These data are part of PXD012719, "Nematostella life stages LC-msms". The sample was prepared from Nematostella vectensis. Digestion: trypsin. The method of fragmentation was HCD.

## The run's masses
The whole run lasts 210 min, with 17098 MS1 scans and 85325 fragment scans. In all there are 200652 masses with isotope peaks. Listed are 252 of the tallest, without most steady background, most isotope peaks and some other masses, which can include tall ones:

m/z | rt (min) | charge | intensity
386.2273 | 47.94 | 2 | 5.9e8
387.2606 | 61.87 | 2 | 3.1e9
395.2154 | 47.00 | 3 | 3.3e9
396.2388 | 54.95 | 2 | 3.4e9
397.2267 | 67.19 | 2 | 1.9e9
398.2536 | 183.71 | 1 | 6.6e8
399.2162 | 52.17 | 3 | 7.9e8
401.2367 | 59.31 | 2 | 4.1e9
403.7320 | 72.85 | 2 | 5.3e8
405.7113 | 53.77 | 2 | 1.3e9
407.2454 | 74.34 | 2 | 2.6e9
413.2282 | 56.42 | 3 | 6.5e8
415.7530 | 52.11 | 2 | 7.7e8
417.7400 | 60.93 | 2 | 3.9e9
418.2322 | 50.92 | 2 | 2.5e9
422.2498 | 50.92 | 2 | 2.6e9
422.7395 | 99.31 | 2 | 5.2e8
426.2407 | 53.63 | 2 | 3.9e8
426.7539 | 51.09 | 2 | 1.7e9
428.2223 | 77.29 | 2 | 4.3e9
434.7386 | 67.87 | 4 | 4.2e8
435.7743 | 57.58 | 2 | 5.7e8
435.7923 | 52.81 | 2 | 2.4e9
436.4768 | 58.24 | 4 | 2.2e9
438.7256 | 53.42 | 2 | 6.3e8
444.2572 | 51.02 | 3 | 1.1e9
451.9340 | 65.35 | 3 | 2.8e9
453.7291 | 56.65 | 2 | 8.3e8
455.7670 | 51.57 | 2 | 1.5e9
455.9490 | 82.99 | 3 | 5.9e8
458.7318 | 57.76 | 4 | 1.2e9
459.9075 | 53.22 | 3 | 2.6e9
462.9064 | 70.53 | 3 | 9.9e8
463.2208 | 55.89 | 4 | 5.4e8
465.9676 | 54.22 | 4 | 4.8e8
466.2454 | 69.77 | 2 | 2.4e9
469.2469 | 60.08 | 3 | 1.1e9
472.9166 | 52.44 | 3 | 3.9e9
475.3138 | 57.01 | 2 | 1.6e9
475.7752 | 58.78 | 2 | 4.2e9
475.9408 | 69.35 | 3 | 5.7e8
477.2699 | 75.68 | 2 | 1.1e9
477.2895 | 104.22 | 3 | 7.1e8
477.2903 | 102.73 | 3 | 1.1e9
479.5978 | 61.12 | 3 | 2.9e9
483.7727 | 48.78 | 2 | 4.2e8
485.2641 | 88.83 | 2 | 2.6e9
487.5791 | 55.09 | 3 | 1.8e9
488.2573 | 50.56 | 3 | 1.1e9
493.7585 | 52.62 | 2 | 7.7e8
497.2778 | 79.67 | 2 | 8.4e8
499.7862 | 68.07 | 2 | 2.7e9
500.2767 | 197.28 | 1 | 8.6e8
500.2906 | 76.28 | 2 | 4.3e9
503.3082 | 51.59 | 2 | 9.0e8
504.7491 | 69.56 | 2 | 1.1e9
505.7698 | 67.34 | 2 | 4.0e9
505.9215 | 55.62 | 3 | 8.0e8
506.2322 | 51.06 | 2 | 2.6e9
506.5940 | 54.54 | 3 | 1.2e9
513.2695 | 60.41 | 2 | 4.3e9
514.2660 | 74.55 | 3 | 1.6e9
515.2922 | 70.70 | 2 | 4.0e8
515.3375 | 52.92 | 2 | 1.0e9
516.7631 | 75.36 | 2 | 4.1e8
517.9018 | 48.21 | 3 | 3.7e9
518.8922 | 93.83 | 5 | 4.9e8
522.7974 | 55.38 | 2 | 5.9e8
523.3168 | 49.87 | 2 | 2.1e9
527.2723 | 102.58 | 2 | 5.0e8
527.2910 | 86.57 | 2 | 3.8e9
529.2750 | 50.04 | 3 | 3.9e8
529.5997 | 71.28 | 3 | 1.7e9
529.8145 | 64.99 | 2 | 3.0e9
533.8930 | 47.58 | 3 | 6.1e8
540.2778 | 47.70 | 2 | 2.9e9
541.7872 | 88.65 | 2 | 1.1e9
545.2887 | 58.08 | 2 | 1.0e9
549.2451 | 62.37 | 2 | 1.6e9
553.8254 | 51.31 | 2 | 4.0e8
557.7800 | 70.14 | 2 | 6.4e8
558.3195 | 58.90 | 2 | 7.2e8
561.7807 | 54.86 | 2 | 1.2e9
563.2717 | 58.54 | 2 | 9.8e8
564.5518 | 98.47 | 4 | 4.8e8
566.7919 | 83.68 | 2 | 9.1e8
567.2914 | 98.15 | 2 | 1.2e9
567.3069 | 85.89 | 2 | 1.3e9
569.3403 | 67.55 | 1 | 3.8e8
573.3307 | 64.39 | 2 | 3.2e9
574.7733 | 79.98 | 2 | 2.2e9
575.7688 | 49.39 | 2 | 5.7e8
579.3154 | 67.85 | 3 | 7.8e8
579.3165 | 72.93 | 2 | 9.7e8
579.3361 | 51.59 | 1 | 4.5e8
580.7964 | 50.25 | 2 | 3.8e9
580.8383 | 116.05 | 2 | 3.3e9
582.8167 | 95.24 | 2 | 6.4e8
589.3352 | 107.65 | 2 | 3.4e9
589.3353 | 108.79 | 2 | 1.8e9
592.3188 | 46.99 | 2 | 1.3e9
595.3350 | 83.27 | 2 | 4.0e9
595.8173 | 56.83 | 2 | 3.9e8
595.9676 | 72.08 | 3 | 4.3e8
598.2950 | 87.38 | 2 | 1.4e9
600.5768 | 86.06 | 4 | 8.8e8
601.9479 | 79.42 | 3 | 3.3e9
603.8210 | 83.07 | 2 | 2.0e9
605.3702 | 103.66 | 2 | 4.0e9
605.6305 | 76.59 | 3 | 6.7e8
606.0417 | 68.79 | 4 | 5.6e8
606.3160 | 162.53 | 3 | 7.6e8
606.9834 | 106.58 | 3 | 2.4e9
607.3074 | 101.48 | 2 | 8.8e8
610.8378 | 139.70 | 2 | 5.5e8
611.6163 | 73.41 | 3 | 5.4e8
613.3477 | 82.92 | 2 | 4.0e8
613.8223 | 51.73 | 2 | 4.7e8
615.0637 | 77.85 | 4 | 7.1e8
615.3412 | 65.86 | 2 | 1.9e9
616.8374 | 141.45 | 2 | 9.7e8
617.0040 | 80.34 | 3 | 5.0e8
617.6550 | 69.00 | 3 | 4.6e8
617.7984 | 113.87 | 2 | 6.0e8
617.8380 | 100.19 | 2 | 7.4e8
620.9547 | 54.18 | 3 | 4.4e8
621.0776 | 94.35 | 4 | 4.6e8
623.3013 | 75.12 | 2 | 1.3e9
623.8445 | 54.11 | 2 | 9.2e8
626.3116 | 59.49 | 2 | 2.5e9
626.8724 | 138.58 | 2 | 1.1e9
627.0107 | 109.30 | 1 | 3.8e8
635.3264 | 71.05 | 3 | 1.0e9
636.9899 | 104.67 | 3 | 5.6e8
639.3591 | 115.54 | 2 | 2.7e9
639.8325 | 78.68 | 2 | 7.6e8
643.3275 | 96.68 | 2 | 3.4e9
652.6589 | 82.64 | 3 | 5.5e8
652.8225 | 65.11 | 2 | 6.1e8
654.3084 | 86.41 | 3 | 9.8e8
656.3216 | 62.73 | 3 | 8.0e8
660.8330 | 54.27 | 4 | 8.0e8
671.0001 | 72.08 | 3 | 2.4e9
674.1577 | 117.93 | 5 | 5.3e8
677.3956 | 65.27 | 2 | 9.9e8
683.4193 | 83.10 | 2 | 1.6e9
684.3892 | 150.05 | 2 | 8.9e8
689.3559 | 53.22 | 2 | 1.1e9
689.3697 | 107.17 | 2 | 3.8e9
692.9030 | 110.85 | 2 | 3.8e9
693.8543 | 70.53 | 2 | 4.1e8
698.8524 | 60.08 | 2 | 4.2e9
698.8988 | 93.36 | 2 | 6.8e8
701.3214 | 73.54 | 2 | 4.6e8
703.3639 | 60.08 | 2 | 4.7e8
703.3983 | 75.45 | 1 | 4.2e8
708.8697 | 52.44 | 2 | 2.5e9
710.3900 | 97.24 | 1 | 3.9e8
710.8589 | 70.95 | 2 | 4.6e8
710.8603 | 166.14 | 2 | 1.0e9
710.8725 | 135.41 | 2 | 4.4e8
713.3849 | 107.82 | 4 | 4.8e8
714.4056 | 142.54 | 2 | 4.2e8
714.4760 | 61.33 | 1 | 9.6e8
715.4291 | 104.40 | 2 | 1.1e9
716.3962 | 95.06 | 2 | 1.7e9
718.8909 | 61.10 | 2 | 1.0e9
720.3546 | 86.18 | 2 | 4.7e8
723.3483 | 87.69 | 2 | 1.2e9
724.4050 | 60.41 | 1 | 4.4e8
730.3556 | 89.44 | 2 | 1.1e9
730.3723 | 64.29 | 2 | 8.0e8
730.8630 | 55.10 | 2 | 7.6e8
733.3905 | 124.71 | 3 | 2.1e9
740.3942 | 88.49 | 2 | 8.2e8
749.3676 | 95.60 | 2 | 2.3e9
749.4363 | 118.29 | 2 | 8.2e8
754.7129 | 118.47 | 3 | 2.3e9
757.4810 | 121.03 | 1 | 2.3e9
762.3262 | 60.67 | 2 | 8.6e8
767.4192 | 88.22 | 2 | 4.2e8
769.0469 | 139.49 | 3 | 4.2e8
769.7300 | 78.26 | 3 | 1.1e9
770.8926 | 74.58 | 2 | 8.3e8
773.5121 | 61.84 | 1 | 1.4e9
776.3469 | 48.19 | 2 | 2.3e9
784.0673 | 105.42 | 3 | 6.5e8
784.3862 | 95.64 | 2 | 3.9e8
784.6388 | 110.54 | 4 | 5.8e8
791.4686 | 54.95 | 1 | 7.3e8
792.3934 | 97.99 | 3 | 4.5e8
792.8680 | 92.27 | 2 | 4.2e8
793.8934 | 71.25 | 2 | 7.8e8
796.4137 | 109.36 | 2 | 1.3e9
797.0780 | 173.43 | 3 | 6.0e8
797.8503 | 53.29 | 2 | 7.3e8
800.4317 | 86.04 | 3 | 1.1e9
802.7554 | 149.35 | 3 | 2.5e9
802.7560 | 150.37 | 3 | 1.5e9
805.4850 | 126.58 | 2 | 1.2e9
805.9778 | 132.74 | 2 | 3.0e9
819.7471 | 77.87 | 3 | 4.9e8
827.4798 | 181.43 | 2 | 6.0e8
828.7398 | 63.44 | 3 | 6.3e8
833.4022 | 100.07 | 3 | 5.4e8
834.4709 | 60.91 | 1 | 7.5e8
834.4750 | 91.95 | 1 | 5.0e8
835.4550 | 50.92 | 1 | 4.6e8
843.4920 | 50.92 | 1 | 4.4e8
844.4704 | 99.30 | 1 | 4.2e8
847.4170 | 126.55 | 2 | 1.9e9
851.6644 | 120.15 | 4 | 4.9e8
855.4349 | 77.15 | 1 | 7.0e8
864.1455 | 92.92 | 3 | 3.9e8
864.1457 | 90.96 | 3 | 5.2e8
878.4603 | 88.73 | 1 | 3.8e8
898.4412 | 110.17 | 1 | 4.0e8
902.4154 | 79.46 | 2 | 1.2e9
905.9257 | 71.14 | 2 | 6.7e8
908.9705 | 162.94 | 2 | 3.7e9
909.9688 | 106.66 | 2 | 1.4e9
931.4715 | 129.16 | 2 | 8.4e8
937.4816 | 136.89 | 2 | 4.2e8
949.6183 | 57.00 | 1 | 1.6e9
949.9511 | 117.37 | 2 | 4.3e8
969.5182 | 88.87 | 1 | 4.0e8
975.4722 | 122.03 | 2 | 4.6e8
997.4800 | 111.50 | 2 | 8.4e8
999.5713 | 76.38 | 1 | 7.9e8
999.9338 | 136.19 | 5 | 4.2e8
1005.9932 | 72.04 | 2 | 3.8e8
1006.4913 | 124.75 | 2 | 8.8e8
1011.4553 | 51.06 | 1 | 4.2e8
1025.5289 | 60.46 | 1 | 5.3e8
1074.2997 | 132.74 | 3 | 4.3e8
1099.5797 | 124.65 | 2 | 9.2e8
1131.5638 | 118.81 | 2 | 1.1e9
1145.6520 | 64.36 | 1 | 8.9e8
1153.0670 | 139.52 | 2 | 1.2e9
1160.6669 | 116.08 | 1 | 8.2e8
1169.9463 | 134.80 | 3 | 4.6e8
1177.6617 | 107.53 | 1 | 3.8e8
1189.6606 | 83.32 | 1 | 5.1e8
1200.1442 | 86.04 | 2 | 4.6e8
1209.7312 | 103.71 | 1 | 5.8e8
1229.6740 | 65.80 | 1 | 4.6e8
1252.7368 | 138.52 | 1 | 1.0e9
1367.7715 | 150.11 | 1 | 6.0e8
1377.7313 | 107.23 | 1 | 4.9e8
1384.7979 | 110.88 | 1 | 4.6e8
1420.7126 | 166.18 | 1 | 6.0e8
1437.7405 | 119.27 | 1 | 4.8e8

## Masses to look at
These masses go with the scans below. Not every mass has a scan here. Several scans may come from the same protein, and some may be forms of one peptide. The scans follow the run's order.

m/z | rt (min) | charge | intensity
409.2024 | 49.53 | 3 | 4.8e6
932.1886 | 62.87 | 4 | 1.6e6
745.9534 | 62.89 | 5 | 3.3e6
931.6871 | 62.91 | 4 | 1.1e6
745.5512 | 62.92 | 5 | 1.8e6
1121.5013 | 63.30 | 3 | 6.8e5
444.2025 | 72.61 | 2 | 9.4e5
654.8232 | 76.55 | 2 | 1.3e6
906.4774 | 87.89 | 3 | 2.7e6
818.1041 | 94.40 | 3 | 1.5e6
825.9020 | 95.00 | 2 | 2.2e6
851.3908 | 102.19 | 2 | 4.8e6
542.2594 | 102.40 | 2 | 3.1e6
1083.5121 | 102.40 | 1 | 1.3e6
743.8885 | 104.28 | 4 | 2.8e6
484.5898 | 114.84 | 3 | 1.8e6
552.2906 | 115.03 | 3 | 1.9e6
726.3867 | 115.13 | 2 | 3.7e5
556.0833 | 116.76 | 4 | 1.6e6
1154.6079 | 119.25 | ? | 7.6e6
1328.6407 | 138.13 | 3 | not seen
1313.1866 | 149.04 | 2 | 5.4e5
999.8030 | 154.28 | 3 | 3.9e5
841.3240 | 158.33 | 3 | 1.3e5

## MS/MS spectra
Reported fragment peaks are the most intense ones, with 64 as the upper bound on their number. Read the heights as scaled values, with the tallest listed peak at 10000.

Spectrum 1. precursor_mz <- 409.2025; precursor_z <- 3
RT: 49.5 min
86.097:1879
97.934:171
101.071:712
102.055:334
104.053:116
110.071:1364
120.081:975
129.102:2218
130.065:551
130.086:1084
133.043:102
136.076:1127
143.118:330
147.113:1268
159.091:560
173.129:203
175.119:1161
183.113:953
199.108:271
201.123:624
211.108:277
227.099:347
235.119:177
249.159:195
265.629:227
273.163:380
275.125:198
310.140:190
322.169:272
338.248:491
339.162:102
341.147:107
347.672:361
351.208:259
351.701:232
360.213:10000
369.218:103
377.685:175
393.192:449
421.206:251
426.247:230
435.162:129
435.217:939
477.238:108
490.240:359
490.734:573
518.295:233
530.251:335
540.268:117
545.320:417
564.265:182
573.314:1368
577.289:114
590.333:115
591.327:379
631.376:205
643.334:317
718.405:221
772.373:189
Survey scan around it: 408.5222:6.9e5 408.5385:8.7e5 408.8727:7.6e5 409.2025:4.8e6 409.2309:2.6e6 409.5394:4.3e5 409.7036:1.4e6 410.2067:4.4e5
Ions assigned:
| m/z | ion |
|---|---|
| 175.119 | y1 +R |
| 393.192 | y3 +SM |
| 530.251 | y4 +H |
| 265.629 | y4++ |
| 643.334 | y5 +L |
| 322.169 | y5++ |
| 772.373 | y6 +E |
| 435.217 | y7++ +P |
| 377.685 | y6-H2O++ |
| 490.240 | y8-H2O++ |
| 490.734 | y8-NH3++ |
| 540.268 | y9-NH3++ |
| 211.108 | b2-H2O |
| 339.162 | b3-H2O |
| 102.055 | a1 |
| 201.123 | a2 |
| 86.097 | imm(L/I) |
| 101.071 | imm(Q) |
| 104.053 | imm(M) |
| 110.071 | imm(H) |
Putative IDs:
* EVQPELHSMR	0.90
From: Enoyl reductase (ER) domain-containing protein (NEMVEDRAFT_v1g86996, A7RMP3)

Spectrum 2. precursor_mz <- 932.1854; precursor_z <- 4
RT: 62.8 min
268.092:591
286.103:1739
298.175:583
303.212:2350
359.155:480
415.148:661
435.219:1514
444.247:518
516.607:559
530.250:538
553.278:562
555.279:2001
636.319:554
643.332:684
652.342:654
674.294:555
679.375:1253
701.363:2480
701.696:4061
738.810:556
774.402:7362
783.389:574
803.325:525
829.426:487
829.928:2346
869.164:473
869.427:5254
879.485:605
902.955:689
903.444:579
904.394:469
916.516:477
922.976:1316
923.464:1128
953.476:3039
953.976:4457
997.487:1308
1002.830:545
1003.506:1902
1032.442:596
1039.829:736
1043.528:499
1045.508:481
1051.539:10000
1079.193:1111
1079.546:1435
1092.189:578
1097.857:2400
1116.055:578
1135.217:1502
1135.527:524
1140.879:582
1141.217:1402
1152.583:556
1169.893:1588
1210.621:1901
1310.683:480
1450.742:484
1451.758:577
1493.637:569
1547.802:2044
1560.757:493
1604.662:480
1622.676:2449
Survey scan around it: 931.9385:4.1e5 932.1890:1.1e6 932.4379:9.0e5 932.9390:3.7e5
Ions assigned:
| m/z | ion |
|---|---|
| 530.250 | y4 |
| 643.332 | y5 +L |
| 869.427 | y7 +PE |
| 435.219 | y7++ |
| 997.487 | y8 +Q |
| 1450.742 | y12 |
| 1547.802 | y13 +P |
| 774.402 | y13++ |
| 516.607 | y13+++ |
| 902.955 | y15++ +EQ |
| 953.476 | y16++ +T |
| 1051.539 | y18++ +PV |
| 701.363 | y18+++ |
| 1116.055 | y19++ +E |
| 1097.857 | y29+++ |
| 1140.879 | y30+++ +E |
| 1169.893 | y31+++ +S |
| 1493.637 | b14 |
| 1622.676 | b15 +E |
| 1079.546 | y9-NH3 |
| 829.426 | y14-H2O++ |
| 829.928 | y14-NH3++ |
| 286.103 | b3-H2O |
| 415.148 | b4-H2O |
| 738.810 | b14-NH3++ |
| 1604.662 | b15-H2O |
| 803.325 | b15-NH3++ |
| 298.175 | int(PVT) |
| 359.155 | int(QTE) |
| 555.279 | int(PVTEQ) |
| 679.375 | int(PPKEVQ) |
| 701.696 | y18+++ isotope |
| 953.976 | y16++ isotope |
| 1141.217 | y30+++ isotope |
Putative IDs:
* DTSEGTQTETKDEAEPVTEQPPKEVQPELHSMR with an M+2 precursor	0.85
* another sequence or form	0.15
From: Enoyl reductase (ER) domain-containing protein (NEMVEDRAFT_v1g86996, A7RMP3)

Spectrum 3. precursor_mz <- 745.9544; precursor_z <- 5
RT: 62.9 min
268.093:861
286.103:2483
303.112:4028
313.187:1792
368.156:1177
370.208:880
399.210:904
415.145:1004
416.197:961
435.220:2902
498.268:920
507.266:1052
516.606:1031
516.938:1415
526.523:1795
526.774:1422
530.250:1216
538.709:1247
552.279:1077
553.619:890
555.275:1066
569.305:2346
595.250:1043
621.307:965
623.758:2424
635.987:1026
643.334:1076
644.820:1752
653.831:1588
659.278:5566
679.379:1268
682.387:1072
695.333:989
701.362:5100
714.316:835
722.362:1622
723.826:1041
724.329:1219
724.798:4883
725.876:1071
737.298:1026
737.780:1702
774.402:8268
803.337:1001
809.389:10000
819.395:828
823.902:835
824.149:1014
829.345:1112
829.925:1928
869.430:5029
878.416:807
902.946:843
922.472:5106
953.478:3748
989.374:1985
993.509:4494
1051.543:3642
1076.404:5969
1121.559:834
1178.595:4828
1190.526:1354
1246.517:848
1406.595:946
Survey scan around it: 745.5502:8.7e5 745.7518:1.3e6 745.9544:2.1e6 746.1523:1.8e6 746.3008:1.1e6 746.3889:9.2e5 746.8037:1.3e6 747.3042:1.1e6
Ions assigned:
| m/z | ion |
|---|---|
| 530.250 | y4 |
| 643.334 | y5 +L |
| 869.430 | y7 +PE |
| 435.220 | y7++ |
| 725.876 | y12++ |
| 774.402 | y13++ +P |
| 516.606 | y13+++ |
| 902.946 | y15++ +EQ |
| 953.478 | y16++ +T |
| 635.987 | y16+++ |
| 1051.543 | y18++ +PV |
| 701.362 | y18+++ |
| 829.925 | y14-NH3++ |
| 286.103 | b3-H2O |
| 415.145 | b4-H2O |
| 555.275 | int(PVTEQ) |
| 679.379 | int(PPKEVQ) |
| 516.938 | y13+++ isotope |
Putative IDs:
* DTSEGTQTETKDEAEPVTEQPPKEVQPELHSMR with an M+2 precursor	0.90
From: Enoyl reductase (ER) domain-containing protein (NEMVEDRAFT_v1g86996, A7RMP3)

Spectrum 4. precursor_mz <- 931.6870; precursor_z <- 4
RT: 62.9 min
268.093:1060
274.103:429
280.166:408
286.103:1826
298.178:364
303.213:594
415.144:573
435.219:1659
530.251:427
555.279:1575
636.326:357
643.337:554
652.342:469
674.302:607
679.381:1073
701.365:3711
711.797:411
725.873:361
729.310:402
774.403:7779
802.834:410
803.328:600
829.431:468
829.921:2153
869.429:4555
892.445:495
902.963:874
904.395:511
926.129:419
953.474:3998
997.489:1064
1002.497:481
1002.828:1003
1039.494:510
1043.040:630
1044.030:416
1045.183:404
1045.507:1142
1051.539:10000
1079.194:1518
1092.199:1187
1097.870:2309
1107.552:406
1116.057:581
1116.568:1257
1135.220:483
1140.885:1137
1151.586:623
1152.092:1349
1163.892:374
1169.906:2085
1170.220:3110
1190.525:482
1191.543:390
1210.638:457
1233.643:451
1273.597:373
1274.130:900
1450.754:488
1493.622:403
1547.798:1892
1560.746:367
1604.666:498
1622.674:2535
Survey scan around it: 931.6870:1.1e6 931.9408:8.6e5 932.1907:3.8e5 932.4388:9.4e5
Compared with scan 1, this peptide measures about 2498.13 Da heavier. The peaks in common include scan 1's y4, y5 and y7++.
Ions assigned:
| m/z | ion |
|---|---|
| 530.251 | y4 |
| 643.337 | y5 +L |
| 869.429 | y7 +PE |
| 435.219 | y7++ |
| 997.489 | y8 +Q |
| 1450.754 | y12 |
| 725.873 | y12++ |
| 1547.798 | y13 +P |
| 774.403 | y13++ |
| 902.963 | y15++ +EQ |
| 953.474 | y16++ +T |
| 1051.539 | y18++ +PV |
| 701.365 | y18+++ |
| 1116.057 | y19++ +E |
| 1151.586 | y20++ +A |
| 1273.597 | y22++ +DE |
| 1002.497 | y26+++ |
| 1045.183 | y27+++ +Q |
| 1097.870 | y29+++ +GT |
| 1140.885 | y30+++ +E |
| 1169.906 | y31+++ +S |
| 711.797 | b13++ |
| 1493.622 | b14 +A |
| 1622.674 | b15 +E |
| 829.431 | y14-H2O++ |
| 829.921 | y14-NH3++ |
| 1043.040 | y18-NH3++ |
| 1107.552 | y19-NH3++ |
| 286.103 | b3-H2O |
| 415.144 | b4-H2O |
| 1604.666 | b15-H2O |
| 802.834 | b15-H2O++ |
| 803.328 | b15-NH3++ |
| 274.103 | int(SEG) |
| 280.166 | int(PVT-H2O) |
| 298.178 | int(PVT) |
| 555.279 | int(PVTEQ) |
| 679.381 | int(PPKEVQ) |
| 1002.828 | y26+++ isotope |
| 1116.568 | y19++ isotope |
| 1152.092 | y20++ isotope |
Putative IDs:
* DTSEGTQTETKDEAEPVTEQPPKEVQPELHSMR	0.99
From: Enoyl reductase (ER) domain-containing protein (NEMVEDRAFT_v1g86996, A7RMP3)

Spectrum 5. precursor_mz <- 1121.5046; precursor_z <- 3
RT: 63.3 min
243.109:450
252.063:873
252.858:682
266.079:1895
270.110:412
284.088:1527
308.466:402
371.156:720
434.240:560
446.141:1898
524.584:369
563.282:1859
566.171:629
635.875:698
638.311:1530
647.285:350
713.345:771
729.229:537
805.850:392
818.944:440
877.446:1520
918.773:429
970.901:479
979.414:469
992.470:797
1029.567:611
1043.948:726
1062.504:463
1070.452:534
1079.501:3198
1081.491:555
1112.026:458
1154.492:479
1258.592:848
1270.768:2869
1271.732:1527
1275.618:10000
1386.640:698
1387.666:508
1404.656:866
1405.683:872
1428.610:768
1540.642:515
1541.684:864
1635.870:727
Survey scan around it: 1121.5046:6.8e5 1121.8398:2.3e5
Ions assigned:
| m/z | ion |
|---|---|
| 434.240 | y3 +TWK |
| 563.282 | y4 +E |
| 877.446 | y7 +TNV |
| 992.470 | y8 +D |
| 1079.501 | y9 +S |
| 1275.618 | y11 +PV |
| 638.311 | y11++ |
| 1404.656 | y12 +E |
| 1070.452 | b10 |
| 1540.642 | b15 |
| 1258.592 | y11-NH3 |
| 1386.640 | y12-H2O |
| 270.110 | b3-H2O |
| 371.156 | b4-H2O |
| 805.850 | b16-NH3++ |
| 243.109 | int(NQ) |
Putative IDs:
* DATTNSTNQHPASSQSSNQEPVSDTNVETWK with an M+2 precursor	0.80
* DATTNSTNQHPASSQSSN[Deamidated]QEPVSDTNVETWK with an M+1 precursor	0.05
* another sequence or form	0.15
From: Coronin (NEMVEDRAFT_v1g157985, A7RFP3)

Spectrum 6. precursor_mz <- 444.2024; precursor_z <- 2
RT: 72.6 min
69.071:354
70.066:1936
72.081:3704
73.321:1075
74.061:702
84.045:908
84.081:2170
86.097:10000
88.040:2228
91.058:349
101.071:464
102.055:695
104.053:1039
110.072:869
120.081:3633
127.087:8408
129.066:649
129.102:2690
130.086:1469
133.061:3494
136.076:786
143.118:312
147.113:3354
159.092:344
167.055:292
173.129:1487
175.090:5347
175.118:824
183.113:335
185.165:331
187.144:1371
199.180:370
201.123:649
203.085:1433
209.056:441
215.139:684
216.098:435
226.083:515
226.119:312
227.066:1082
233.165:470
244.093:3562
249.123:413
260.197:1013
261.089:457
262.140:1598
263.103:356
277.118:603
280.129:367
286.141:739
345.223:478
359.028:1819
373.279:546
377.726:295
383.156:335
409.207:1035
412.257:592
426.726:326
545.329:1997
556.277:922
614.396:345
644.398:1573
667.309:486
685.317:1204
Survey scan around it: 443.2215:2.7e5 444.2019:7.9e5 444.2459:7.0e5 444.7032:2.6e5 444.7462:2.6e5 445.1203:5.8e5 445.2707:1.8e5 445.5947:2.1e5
Ions assigned:
| m/z | ion |
|---|---|
| 147.113 | y1 +K |
| 262.140 | y2 +D |
| 409.207 | y3 +F |
| 556.277 | y4 +F |
| 685.317 | y5 +E |
| 203.085 | b2 +AM |
| 129.102 | y1-H2O |
| 130.086 | y1-NH3 |
| 667.309 | y5-H2O |
| 175.090 | a2 |
| 84.045 | imm(E-H2O) |
| 84.081 | imm(K-NH3) |
| 88.040 | imm(D) |
| 102.055 | imm(E) |
| 104.053 | imm(M) |
| 120.081 | imm(F) |
Putative IDs:
* AMEFFDK	0.99
From: Beta-lactamase (NEMVEDRAFT_v1g246955, A7SRL2)

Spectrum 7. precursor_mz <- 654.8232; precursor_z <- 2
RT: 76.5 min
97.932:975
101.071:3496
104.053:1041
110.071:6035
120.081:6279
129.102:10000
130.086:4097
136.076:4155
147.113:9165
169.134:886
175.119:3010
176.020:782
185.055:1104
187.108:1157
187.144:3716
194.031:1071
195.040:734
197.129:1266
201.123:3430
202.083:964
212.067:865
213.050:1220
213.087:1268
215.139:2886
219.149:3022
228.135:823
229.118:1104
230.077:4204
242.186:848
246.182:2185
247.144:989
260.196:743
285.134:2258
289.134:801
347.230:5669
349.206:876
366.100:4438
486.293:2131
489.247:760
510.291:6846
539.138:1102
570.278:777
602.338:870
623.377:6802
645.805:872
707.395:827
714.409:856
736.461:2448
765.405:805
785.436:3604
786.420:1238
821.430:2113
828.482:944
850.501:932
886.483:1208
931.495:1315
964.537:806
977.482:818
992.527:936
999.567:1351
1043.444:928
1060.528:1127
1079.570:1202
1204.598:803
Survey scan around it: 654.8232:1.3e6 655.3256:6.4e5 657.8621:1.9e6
Ions assigned:
| m/z | ion |
|---|---|
| 147.113 | y1 +K |
| 246.182 | y2 +V |
| 347.230 | y3 +T |
| 510.291 | y4 +Y |
| 623.377 | y5 +L |
| 736.461 | y6 +I |
| 850.501 | y7 +N |
| 964.537 | y8 +N |
| 1079.570 | y9 +D |
| 230.077 | b2 +DN |
| 129.102 | y1-H2O |
| 130.086 | y1-NH3 |
| 212.067 | b2-H2O |
| 213.050 | b2-NH3 |
| 202.083 | a2 |
| 136.076 | imm(Y) |
Putative IDs:
* DNDNNILYTVK	0.99
From: J domain-containing protein (NEMVEDRAFT_v1g180478, A7RPE1)

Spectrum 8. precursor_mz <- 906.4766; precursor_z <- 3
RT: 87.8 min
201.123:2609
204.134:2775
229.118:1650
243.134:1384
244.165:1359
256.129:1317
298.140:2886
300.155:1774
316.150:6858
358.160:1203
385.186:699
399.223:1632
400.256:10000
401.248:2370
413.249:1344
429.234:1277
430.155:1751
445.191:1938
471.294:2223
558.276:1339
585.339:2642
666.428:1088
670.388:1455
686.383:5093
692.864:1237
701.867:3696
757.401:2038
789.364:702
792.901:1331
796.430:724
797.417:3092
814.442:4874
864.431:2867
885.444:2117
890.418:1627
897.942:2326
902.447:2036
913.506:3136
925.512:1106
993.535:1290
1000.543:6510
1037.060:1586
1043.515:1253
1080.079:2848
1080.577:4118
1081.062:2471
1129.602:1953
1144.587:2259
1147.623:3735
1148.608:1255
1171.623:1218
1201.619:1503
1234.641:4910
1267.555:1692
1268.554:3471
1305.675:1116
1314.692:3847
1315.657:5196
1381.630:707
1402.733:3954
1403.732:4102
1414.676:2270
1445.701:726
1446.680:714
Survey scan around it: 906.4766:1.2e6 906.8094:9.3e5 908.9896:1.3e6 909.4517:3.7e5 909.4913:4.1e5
Ions assigned: none made
Putative IDs: no reliable match

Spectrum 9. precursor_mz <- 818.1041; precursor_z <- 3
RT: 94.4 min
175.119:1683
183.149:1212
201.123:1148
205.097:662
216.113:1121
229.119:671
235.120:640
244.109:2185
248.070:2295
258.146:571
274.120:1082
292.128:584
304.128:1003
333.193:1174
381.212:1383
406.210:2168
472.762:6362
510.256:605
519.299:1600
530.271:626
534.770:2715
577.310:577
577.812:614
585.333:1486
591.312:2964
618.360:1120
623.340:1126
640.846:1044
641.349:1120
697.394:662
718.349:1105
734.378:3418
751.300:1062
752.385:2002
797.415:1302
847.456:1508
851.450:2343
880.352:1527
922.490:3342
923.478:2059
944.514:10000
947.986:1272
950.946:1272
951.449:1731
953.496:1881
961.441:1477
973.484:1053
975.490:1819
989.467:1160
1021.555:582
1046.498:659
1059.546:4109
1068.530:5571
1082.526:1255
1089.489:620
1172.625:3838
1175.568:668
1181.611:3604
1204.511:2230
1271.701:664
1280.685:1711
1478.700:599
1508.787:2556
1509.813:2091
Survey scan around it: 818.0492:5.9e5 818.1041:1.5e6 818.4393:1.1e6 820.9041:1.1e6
Ions assigned:
| m/z | ion |
|---|---|
| 175.119 | y1 +R |
| 734.378 | y7 |
| 847.456 | y8 +L |
| 944.514 | y9 +P |
| 472.762 | y9++ |
| 1059.546 | y10 +D |
| 530.271 | y10++ |
| 1172.625 | y11 +L |
| 1271.701 | y12 +V |
| 585.333 | b5 |
| 797.415 | b7 +PD |
| 953.496 | b9 +GV |
| 1068.530 | b10 +D |
| 534.770 | b10++ |
| 1181.611 | b11 +L |
| 591.312 | b11++ |
| 1280.685 | b12 +V |
| 640.846 | b12++ |
| 697.394 | b13++ +L |
| 1508.787 | b14 +D |
| 258.146 | y4-H2O++ |
| 577.812 | y11-H2O++ |
| 851.450 | b16-NH3++ |
| 201.123 | int(IS) |
| 229.119 | int(DL) |
| 641.349 | b12++ isotope |
Putative IDs:
* VREISPDGVDLVLDPLGGSETKR	0.99
From: Enoyl reductase (ER) domain-containing protein (NEMVEDRAFT_v1g86996, A7RMP3)

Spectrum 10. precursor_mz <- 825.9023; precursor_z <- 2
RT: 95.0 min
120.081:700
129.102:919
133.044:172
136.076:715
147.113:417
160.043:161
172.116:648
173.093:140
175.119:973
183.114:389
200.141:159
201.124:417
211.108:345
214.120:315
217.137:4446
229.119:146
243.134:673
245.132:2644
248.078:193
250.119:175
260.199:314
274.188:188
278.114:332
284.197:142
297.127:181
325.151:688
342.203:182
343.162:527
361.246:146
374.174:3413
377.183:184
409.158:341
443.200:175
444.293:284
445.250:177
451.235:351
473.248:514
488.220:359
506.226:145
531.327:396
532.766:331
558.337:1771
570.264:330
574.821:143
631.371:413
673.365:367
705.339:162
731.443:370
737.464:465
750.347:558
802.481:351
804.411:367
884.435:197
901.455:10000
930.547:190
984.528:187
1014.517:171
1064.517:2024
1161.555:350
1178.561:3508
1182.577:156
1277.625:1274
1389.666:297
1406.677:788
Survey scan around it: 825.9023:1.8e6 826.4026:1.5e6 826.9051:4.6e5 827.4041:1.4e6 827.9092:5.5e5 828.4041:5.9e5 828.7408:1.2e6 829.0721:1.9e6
Ions assigned:
| m/z | ion |
|---|---|
| 175.119 | y1 +R |
| 274.188 | y2 +V |
| 444.293 | y4 +GI |
| 558.337 | y5 +N |
| 673.365 | y6 +D |
| 804.411 | y7 +M |
| 901.455 | y8 +P |
| 451.235 | y8++ |
| 1064.517 | y9 +Y |
| 532.766 | y9++ |
| 1178.561 | y10 +N |
| 1277.625 | y11 +V |
| 1406.677 | y12 +E |
| 245.132 | b2 +ML |
| 374.174 | b3 +E |
| 473.248 | b4 +V |
| 750.347 | b6 +NY |
| 884.435 | y8-NH3 |
| 1389.666 | y12-NH3 |
| 570.264 | b5-NH3 |
| 217.137 | a2 |
| 445.250 | a4 |
| 201.124 | int(EV-CO) |
| 211.108 | int(EV-H2O) |
| 214.120 | int(VN) |
| 229.119 | int(EV) |
| 243.134 | int(LE) |
| 250.119 | int(NY-CO) |
| 278.114 | int(NY) |
| 325.151 | int(EVN-H2O) |
| 342.203 | int(LEV) |
| 343.162 | int(EVN) |
| 377.183 | int(VNY) |
| 506.226 | int(EVNY) |
| 136.076 | imm(Y) |
Putative IDs:
* MLEVNYPMDNGIVR	0.99
From: Uncharacterized protein (NEMVEDRAFT_v1g186733, A7S7W1)

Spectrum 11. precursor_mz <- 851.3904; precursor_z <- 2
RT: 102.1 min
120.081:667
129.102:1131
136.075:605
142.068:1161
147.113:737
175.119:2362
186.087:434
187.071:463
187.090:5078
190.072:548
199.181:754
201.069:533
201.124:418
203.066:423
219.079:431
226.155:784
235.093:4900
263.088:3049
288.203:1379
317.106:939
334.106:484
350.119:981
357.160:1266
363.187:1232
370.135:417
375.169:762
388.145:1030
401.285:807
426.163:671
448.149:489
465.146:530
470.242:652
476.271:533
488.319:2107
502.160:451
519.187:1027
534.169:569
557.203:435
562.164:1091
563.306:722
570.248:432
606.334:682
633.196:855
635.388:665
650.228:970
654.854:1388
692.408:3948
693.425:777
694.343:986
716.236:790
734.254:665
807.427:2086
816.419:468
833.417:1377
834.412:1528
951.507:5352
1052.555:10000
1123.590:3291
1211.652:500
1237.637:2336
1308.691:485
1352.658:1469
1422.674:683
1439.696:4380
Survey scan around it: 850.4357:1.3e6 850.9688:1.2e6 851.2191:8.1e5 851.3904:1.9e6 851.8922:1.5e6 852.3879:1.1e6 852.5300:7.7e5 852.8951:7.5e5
Ions assigned:
| m/z | ion |
|---|---|
| 175.119 | y1 +R |
| 288.203 | y2 +L |
| 401.285 | y3 +I |
| 488.319 | y4 +S |
| 635.388 | y5 +F |
| 692.408 | y6 +G |
| 951.507 | y8 +VC[Carbamidomethyl] |
| 1052.555 | y9 +T |
| 1123.590 | y10 +A |
| 1237.637 | y11 +N |
| 1352.658 | y12 +D |
| 1439.696 | y13 +S |
| 263.088 | b2 +MM |
| 350.119 | b3 +S |
| 465.146 | b4 +D |
| 650.228 | b6 +NA |
| 1422.674 | y13-NH3 |
| 562.164 | b5-NH3 |
| 633.196 | b6-NH3 |
| 734.254 | b7-NH3 |
| 235.093 | a2 |
| 186.087 | int(NA) |
| 201.069 | int(MS-H2O) |
| 201.124 | int(TV) |
| 203.066 | int(SD) |
| 219.079 | int(MS) |
| 317.106 | int(SDN) |
| 334.106 | int(MSD) |
| 388.145 | int(SDNA) |
| 448.149 | int(MSDN) |
| 120.081 | imm(F) |
Putative IDs:
* MMSDNATVC[Carbamidomethyl]GFSILR	0.99
From: Enoyl reductase (ER) domain-containing protein (NEMVEDRAFT_v1g86996, A7RMP3)

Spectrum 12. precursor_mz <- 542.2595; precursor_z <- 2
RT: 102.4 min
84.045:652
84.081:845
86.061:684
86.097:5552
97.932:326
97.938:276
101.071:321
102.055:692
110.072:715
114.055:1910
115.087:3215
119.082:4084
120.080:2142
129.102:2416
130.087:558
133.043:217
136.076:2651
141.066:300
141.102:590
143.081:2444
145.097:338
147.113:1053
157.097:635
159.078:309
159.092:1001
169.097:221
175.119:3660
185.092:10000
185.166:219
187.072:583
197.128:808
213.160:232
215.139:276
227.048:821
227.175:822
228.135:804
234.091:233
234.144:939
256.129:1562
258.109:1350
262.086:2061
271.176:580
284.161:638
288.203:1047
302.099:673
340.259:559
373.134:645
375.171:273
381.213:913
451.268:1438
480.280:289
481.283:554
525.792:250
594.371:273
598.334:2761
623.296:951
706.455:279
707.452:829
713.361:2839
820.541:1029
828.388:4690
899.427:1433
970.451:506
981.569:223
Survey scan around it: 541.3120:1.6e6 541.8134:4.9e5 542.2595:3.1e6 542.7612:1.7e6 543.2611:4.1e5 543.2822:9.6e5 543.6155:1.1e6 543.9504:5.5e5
Ions assigned:
| m/z | ion |
|---|---|
| 175.119 | y1 +R |
| 288.203 | y2 +L |
| 451.268 | y3 +Y |
| 598.334 | y4 +F |
| 713.361 | y5 +D |
| 828.388 | y6 +D |
| 899.427 | y7 +A |
| 114.055 | b1 +[Acetyl]-A |
| 185.092 | b2 +A |
| 256.129 | b3 +A |
| 271.176 | y2-NH3 |
| 86.061 | a1 |
| 157.097 | a2 |
| 228.135 | a3 |
| 115.087 | int(AA-CO) |
| 143.081 | int(AA) |
| 159.078 | int(AD-CO) |
| 187.072 | int(AD) |
| 258.109 | int(AAD) |
| 302.099 | int(ADD) |
| 373.134 | int(AADD) |
| 86.097 | imm(L/I) |
| 120.080 | imm(F) |
| 136.076 | imm(Y) |
Putative IDs:
* [Acetyl]-AAADDFYLR	0.99
From: Uncharacterized protein (NEMVEDRAFT_v1g200013, A7RP78)

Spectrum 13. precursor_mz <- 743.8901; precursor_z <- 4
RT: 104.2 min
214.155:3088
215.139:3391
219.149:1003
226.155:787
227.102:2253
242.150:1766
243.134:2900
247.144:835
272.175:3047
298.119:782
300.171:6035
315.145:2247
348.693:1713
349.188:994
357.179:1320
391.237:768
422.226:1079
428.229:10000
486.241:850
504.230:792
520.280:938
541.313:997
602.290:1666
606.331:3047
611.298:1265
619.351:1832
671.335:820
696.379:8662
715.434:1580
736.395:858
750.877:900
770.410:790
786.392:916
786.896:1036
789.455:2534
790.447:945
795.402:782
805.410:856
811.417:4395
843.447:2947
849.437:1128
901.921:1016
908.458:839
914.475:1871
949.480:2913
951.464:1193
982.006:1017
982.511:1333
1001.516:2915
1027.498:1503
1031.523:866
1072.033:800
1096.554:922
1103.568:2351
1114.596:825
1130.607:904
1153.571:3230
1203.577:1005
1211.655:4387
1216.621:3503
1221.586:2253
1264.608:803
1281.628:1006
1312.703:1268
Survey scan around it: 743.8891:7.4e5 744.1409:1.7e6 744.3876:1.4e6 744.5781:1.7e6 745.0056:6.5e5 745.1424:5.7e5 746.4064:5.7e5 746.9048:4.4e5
Ions assigned:
| m/z | ion |
|---|---|
| 486.241 | y4 |
| 696.379 | y6 +PL |
| 348.693 | y6++ |
| 843.447 | y7 +F |
| 422.226 | y7++ |
| 1001.516 | y9 +SA |
| 1114.596 | y10 +L |
| 1211.655 | y11 +P |
| 606.331 | y11++ |
| 1312.703 | y12 +T |
| 982.006 | y18++ |
| 1103.568 | y21++ +SGV |
| 1216.621 | y23++ +PE |
| 811.417 | y23+++ |
| 300.171 | b2 +IW |
| 428.229 | b3 +Q |
| 541.313 | b4 +I |
| 272.175 | a2 |
| 214.155 | int(QI-CO) |
| 215.139 | int(LT) |
| 227.102 | int(PE) |
| 242.150 | int(QI) |
| 315.145 | int(WQ) |
| 982.511 | y18++ isotope |
Putative IDs:
* IWQIPESGVAQNHSLTPLSAFPLHSSR	0.99
From: Coronin (NEMVEDRAFT_v1g157985, A7RFP3)

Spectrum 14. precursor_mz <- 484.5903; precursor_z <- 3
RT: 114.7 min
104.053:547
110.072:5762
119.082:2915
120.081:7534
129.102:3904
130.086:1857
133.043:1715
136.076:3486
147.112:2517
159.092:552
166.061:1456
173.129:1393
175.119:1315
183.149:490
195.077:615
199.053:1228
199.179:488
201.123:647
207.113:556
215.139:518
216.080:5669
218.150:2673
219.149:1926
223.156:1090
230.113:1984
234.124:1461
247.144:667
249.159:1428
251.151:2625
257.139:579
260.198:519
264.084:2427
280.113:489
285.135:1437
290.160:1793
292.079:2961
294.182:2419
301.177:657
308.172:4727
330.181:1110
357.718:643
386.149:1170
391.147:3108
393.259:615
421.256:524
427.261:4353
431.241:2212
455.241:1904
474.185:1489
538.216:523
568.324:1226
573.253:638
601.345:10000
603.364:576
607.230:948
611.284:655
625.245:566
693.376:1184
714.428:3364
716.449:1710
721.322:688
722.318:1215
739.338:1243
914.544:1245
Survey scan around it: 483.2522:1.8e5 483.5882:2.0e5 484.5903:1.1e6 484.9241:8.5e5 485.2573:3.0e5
Ions assigned:
| m/z | ion |
|---|---|
| 147.112 | y1 +K |
| 294.182 | y2 +F |
| 431.241 | y3 +H |
| 601.345 | y5 +GL |
| 301.177 | y5++ |
| 714.428 | y6 +I |
| 357.718 | y6++ |
| 914.544 | y8 +SL |
| 292.079 | b2 +C[Carbamidomethyl]M |
| 391.147 | b3 +V |
| 538.216 | b4 +F |
| 625.245 | b5 +S |
| 129.102 | y1-H2O |
| 130.086 | y1-NH3 |
| 607.230 | b5-H2O |
| 133.043 | a1 |
| 264.084 | a2 |
| 173.129 | int(SL-CO) |
| 201.123 | int(SL) |
| 219.149 | int(VF-CO) |
| 223.156 | int(LH-CO) |
| 247.144 | int(VF) |
| 251.151 | int(LH) |
| 257.139 | int(HF-CO) |
| 285.135 | int(HF) |
| 308.172 | int(GLH) |
| 421.256 | int(IGLH) |
| 455.241 | int(GLHF) |
| 104.053 | imm(M) |
| 110.072 | imm(H) |
| 120.081 | imm(F) |
Putative IDs:
* C[Carbamidomethyl]MVFSLIGLHFK	0.99
From: Uncharacterized protein (NEMVEDRAFT_v1g200013, A7RP78)

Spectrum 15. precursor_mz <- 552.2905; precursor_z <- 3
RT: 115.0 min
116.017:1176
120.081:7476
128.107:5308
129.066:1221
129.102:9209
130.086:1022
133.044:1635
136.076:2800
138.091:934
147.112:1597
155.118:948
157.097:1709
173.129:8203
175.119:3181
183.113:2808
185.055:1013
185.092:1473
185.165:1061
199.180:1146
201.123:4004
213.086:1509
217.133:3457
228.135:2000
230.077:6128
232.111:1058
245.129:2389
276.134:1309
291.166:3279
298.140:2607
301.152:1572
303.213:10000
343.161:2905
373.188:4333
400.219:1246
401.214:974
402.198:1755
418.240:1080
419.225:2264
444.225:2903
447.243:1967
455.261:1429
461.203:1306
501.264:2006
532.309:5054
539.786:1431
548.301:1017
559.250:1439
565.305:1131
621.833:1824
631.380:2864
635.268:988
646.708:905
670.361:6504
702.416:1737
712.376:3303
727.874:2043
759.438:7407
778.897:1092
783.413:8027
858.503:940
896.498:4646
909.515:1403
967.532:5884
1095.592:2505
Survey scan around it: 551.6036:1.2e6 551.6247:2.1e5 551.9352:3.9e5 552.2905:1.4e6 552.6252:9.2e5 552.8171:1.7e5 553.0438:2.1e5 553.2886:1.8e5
Ions assigned:
| m/z | ion |
|---|---|
| 175.119 | y1 +R |
| 303.213 | y2 +K |
| 418.240 | y3 +D |
| 565.305 | y4 +F |
| 712.376 | y5 +F |
| 783.413 | y6 +A |
| 896.498 | y7 +I |
| 967.532 | y8 +A |
| 1095.592 | y9 +Q |
| 548.301 | y9++ |
| 621.833 | y10++ +F |
| 670.361 | y11++ +P |
| 447.243 | y11+++ |
| 727.874 | y12++ +D |
| 201.123 | b2 +VT |
| 401.214 | y3-NH3 |
| 539.786 | y9-NH3++ |
| 183.113 | b2-H2O |
| 298.140 | b3-H2O |
| 173.129 | a2 |
| 185.092 | int(DP-CO) |
| 213.086 | int(DP) |
| 217.133 | int(PF-CO) |
| 245.129 | int(PF) |
| 276.134 | int(FQ) |
| 373.188 | int(PFQ) |
| 444.225 | int(PFQA) |
| 461.203 | int(TDPF) |
| 120.081 | imm(F) |
Putative IDs:
* VTDPFQAIAFFDKR	0.99
From: Coronin (NEMVEDRAFT_v1g157985, A7RFP3)

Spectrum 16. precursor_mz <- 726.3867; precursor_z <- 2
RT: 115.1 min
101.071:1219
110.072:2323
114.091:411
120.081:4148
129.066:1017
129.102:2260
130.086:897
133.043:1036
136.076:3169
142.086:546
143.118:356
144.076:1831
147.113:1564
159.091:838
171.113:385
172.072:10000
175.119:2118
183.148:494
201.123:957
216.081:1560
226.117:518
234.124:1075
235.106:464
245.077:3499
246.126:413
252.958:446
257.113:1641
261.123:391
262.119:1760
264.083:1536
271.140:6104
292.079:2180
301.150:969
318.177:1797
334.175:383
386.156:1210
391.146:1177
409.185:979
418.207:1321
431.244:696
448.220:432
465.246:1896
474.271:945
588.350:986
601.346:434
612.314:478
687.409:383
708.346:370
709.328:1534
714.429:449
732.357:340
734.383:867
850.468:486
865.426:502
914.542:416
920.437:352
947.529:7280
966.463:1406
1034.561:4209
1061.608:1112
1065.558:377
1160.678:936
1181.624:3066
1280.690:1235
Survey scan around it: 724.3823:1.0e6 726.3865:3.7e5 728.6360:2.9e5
The same neutral mass as scan 14, in a different charge state and at about the same time. The peaks in common include scan 14's b2, b3, y1, y3, y5, y6 and y8.
Ions assigned:
| m/z | ion |
|---|---|
| 147.113 | y1 +K |
| 431.244 | y3 +HF |
| 601.346 | y5 +GL |
| 714.429 | y6 +I |
| 914.542 | y8 +SL |
| 1061.608 | y9 +F |
| 1160.678 | y10 +V |
| 292.079 | b2 +C[Carbamidomethyl]M |
| 391.146 | b3 +V |
| 129.102 | y1-H2O |
| 130.086 | y1-NH3 |
| 133.043 | a1 |
| 264.083 | a2 |
| 110.072 | imm(H) |
| 120.081 | imm(F) |
Putative IDs:
* C[Carbamidomethyl]MVFSLIGLHFK	0.90
From: Uncharacterized protein (NEMVEDRAFT_v1g200013, A7RP78)

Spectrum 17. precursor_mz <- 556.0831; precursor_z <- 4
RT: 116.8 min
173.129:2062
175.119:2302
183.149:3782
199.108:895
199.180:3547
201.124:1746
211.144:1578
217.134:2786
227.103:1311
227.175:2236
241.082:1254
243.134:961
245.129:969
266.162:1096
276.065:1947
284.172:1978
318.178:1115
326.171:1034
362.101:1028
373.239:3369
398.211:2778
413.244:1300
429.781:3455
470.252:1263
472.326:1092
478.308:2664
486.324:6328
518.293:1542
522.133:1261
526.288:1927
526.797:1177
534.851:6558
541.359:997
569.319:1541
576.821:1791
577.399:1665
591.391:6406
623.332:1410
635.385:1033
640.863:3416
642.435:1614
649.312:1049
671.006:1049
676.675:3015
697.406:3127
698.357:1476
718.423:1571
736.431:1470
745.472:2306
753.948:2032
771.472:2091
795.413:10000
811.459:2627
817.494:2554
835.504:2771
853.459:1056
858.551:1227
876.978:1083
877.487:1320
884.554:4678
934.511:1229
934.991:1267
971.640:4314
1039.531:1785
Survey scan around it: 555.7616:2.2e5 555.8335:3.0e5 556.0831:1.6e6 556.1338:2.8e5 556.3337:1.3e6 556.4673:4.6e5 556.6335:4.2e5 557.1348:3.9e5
Ions assigned:
| m/z | ion |
|---|---|
| 284.172 | y2 +HK |
| 470.252 | y3 +W |
| 569.319 | y4 +V |
| 698.357 | y5 +E |
| 795.413 | y6 +P |
| 398.211 | y6++ |
| 1039.531 | y8 +PF |
| 745.472 | b7 |
| 373.239 | b7++ |
| 858.551 | b8 +I |
| 429.781 | b8++ |
| 971.640 | b9 +I |
| 486.324 | b9++ |
| 534.851 | b10++ +P |
| 591.391 | b11++ +I |
| 266.162 | y2-H2O |
| 817.494 | b15-H2O++ |
| 183.149 | int(PI-CO) |
| 199.108 | int(PE-CO) |
| 199.180 | int(IL-CO) |
| 211.144 | int(PI) |
| 217.134 | int(PF-CO) |
| 227.103 | int(PE) |
| 227.175 | int(IL) |
| 245.129 | int(PF) |
| 326.171 | int(PEV) |
| 649.312 | int(PEVWH) |
Putative IDs:
* KGVPILHIIPIPFPEVWHK with an M+1 precursor	0.99
From: Glutaminyl-peptide cyclotransferase (NEMVEDRAFT_v1g12286, A7SRT3)

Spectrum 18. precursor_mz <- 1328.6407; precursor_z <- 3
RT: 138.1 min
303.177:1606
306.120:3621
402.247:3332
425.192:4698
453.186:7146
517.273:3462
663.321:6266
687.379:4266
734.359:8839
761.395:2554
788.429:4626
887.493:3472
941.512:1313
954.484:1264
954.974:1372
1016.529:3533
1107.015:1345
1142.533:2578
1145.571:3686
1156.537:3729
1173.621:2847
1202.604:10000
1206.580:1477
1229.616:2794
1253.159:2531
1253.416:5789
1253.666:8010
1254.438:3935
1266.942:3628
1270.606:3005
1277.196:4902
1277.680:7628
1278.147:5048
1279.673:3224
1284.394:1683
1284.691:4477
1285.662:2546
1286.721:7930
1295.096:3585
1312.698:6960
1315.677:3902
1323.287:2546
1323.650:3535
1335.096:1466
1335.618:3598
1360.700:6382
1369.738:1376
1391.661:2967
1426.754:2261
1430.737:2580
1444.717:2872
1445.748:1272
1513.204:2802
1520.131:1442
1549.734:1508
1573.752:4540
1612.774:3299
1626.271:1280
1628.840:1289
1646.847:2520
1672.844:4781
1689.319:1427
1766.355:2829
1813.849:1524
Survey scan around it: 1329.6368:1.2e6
Ions assigned:
| m/z | ion |
|---|---|
| 303.177 | y3 +GAR |
| 402.247 | y4 +V |
| 517.273 | y5 +D |
| 687.379 | y7 +GI |
| 788.429 | y8 +T |
| 887.493 | y9 +V |
| 1016.529 | y10 +E |
| 1145.571 | y11 +E |
| 1202.604 | y12 +G |
| 1315.677 | y13 +L |
| 1444.717 | y14 +E |
| 1573.752 | y15 +E |
| 1672.844 | y16 +V |
| 1513.204 | y28++ |
| 1766.355 | y33++ |
| 306.120 | b3 +[Gln->pyro-Glu]-QGH |
| 453.186 | b4 +F |
| 663.321 | b6 +PL |
| 734.359 | b7 +A |
| 954.974 | b17++ |
| 1107.015 | b20++ +C[Carbamidomethyl]SG |
| 1156.537 | b21++ +V |
| 1270.606 | b23++ +VE |
| 1335.096 | b24++ +E |
| 1391.661 | b25++ +L |
| 941.512 | b9-H2O |
| 425.192 | a4 |
Putative IDs:
* [Gln->pyro-Glu]-QGHFPLAPKPPYVC[Carbamidomethyl]GFEC[Carbamidomethyl]SGVVEELGEEVTGIDVGAR	0.99
From: Enoyl reductase (ER) domain-containing protein (NEMVEDRAFT_v1g86996, A7RMP3)

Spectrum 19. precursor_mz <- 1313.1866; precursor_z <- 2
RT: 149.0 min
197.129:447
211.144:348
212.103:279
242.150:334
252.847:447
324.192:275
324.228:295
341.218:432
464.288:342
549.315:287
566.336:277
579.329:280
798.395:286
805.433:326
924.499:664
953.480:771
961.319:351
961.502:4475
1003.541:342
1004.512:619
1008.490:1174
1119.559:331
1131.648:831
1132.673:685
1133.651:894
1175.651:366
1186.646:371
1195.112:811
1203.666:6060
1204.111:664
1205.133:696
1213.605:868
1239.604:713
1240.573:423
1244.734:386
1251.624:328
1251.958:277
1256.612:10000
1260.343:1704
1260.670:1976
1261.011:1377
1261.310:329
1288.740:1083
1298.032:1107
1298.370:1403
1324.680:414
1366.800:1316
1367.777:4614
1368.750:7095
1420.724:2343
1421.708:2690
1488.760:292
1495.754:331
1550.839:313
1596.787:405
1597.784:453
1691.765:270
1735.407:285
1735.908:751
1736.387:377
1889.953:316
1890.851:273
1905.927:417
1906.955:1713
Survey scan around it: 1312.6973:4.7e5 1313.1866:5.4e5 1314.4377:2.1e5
Ions assigned: none made
Putative IDs: unidentified

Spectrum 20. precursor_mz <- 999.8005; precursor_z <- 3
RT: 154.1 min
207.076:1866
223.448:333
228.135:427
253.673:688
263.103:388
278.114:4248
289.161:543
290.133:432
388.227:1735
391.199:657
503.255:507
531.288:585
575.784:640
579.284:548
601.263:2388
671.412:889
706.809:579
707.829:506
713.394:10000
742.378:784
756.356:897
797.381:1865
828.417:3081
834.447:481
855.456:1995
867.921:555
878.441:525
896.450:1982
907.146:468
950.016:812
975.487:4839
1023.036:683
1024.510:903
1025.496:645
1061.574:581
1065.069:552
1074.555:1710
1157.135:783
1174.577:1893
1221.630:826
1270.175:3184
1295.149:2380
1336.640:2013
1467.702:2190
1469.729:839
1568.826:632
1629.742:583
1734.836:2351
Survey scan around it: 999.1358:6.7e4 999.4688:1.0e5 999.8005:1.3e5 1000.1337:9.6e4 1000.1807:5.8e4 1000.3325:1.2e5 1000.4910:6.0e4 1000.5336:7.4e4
Ions assigned:
| m/z | ion |
|---|---|
| 289.161 | y2 +NR |
| 388.227 | y3 +V |
| 503.255 | y4 +D |
| 713.394 | y6 +PL |
| 828.417 | y7 +D |
| 975.487 | y8 +F |
| 1074.555 | y9 +V |
| 1221.630 | y10 +F |
| 1336.640 | y11 +D |
| 1467.702 | y12 +M |
| 601.263 | b6 |
| 797.381 | b8 +PV |
| 896.450 | b9 +V |
| 1025.496 | b10 +Q[Deamidated] |
| 878.441 | b9-H2O |
| 263.103 | int(DF) |
Putative IDs:
* LPDSGMPVVQ[Deamidated]C[Carbamidomethyl]GSTVMDFVFDPLDVNR with an M+1 precursor	0.45
* LPDSGMPVVQC[Carbamidomethyl]GSTVMDFVFDPLDVNR with an M+2 precursor	0.45
From: Coronin (NEMVEDRAFT_v1g157985, A7RFP3)

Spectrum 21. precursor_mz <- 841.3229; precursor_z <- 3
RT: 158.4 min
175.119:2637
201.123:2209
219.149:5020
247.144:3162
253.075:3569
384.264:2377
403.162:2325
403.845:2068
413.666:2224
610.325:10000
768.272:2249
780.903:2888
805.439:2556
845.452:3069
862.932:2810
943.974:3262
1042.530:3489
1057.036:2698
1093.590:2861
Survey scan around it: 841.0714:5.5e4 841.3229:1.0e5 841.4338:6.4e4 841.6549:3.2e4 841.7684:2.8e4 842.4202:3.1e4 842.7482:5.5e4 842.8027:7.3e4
Ions assigned: none made
Putative IDs: no peptide assigned

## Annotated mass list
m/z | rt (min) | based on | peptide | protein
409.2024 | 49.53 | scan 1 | EVQPELHSMR | Enoyl reductase (ER) domain-containing protein (A7RMP3)
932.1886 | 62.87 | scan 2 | DTSEGTQTETKDEAEPVTEQPPKEVQPELHSMR with an M+2 precursor | Enoyl reductase (ER) domain-containing protein (A7RMP3)
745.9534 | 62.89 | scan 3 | DTSEGTQTETKDEAEPVTEQPPKEVQPELHSMR with an M+2 precursor | Enoyl reductase (ER) domain-containing protein (A7RMP3)
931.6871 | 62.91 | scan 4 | DTSEGTQTETKDEAEPVTEQPPKEVQPELHSMR | Enoyl reductase (ER) domain-containing protein (A7RMP3)
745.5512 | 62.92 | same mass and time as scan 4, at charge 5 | DTSEGTQTETKDEAEPVTEQPPKEVQPELHSMR | Enoyl reductase (ER) domain-containing protein (A7RMP3)
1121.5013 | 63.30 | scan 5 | DATTNSTNQHPASSQSSNQEPVSDTNVETWK with an M+2 precursor (uncertain) | Coronin (A7RFP3)
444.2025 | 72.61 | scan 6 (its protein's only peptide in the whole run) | AMEFFDK | Beta-lactamase (A7SRL2) (rests on one peptide)
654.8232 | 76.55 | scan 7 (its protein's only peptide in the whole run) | DNDNNILYTVK | J domain-containing protein (A7RPE1) (rests on one peptide)
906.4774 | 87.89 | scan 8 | unknown | -
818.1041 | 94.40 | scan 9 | VREISPDGVDLVLDPLGGSETKR | Enoyl reductase (ER) domain-containing protein (A7RMP3)
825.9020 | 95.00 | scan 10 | MLEVNYPMDNGIVR | Uncharacterized protein (A7S7W1)
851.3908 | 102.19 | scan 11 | MMSDNATVC[Carbamidomethyl]GFSILR | Enoyl reductase (ER) domain-containing protein (A7RMP3)
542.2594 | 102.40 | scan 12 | [Acetyl]-AAADDFYLR | Uncharacterized protein (A7RP78)
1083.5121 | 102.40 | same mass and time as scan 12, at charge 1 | [Acetyl]-AAADDFYLR | Uncharacterized protein (A7RP78)
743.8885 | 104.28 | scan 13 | IWQIPESGVAQNHSLTPLSAFPLHSSR | Coronin (A7RFP3)
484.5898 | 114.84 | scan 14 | C[Carbamidomethyl]MVFSLIGLHFK | Uncharacterized protein (A7RP78)
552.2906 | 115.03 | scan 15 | VTDPFQAIAFFDKR | Coronin (A7RFP3)
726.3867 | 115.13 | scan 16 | C[Carbamidomethyl]MVFSLIGLHFK | Uncharacterized protein (A7RP78)
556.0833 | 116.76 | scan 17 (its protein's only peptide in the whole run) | KGVPILHIIPIPFPEVWHK with an M+1 precursor | Glutaminyl-peptide cyclotransferase (A7SRT3) (rests on one peptide)
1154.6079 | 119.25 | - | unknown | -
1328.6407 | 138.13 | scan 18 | [Gln->pyro-Glu]-QGHFPLAPKPPYVC[Carbamidomethyl]GFEC[Carbamidomethyl]SGVVEELGEEVTGIDVGAR | Enoyl reductase (ER) domain-containing protein (A7RMP3)
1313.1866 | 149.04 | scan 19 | unknown | -
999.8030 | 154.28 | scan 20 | LPDSGMPVVQ[Deamidated]C[Carbamidomethyl]GSTVMDFVFDPLDVNR with an M+1 precursor (uncertain) | Coronin (A7RFP3)
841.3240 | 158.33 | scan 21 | unknown | -

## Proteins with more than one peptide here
- Scans 1, 2, 3, 4, 9, 11 and 18: 5 peptides of Enoyl reductase (ER) domain-containing protein (NEMVEDRAFT_v1g86996, A7RMP3). These scans cover residues 8-40, 86-122, 238-260 and 312-326 of its 388 residues.
- Scans 5, 13, 15 and 20: 4 peptides of Coronin (NEMVEDRAFT_v1g157985, A7RFP3). These scans cover residues 104-130, 437-467, 537-563 and 779-792 of its 932 residues.
- Scans 12, 14 and 16: 2 peptides of Uncharacterized protein (NEMVEDRAFT_v1g200013, A7RP78). These scans cover residues 2-10 and 133-144 of its 148 residues.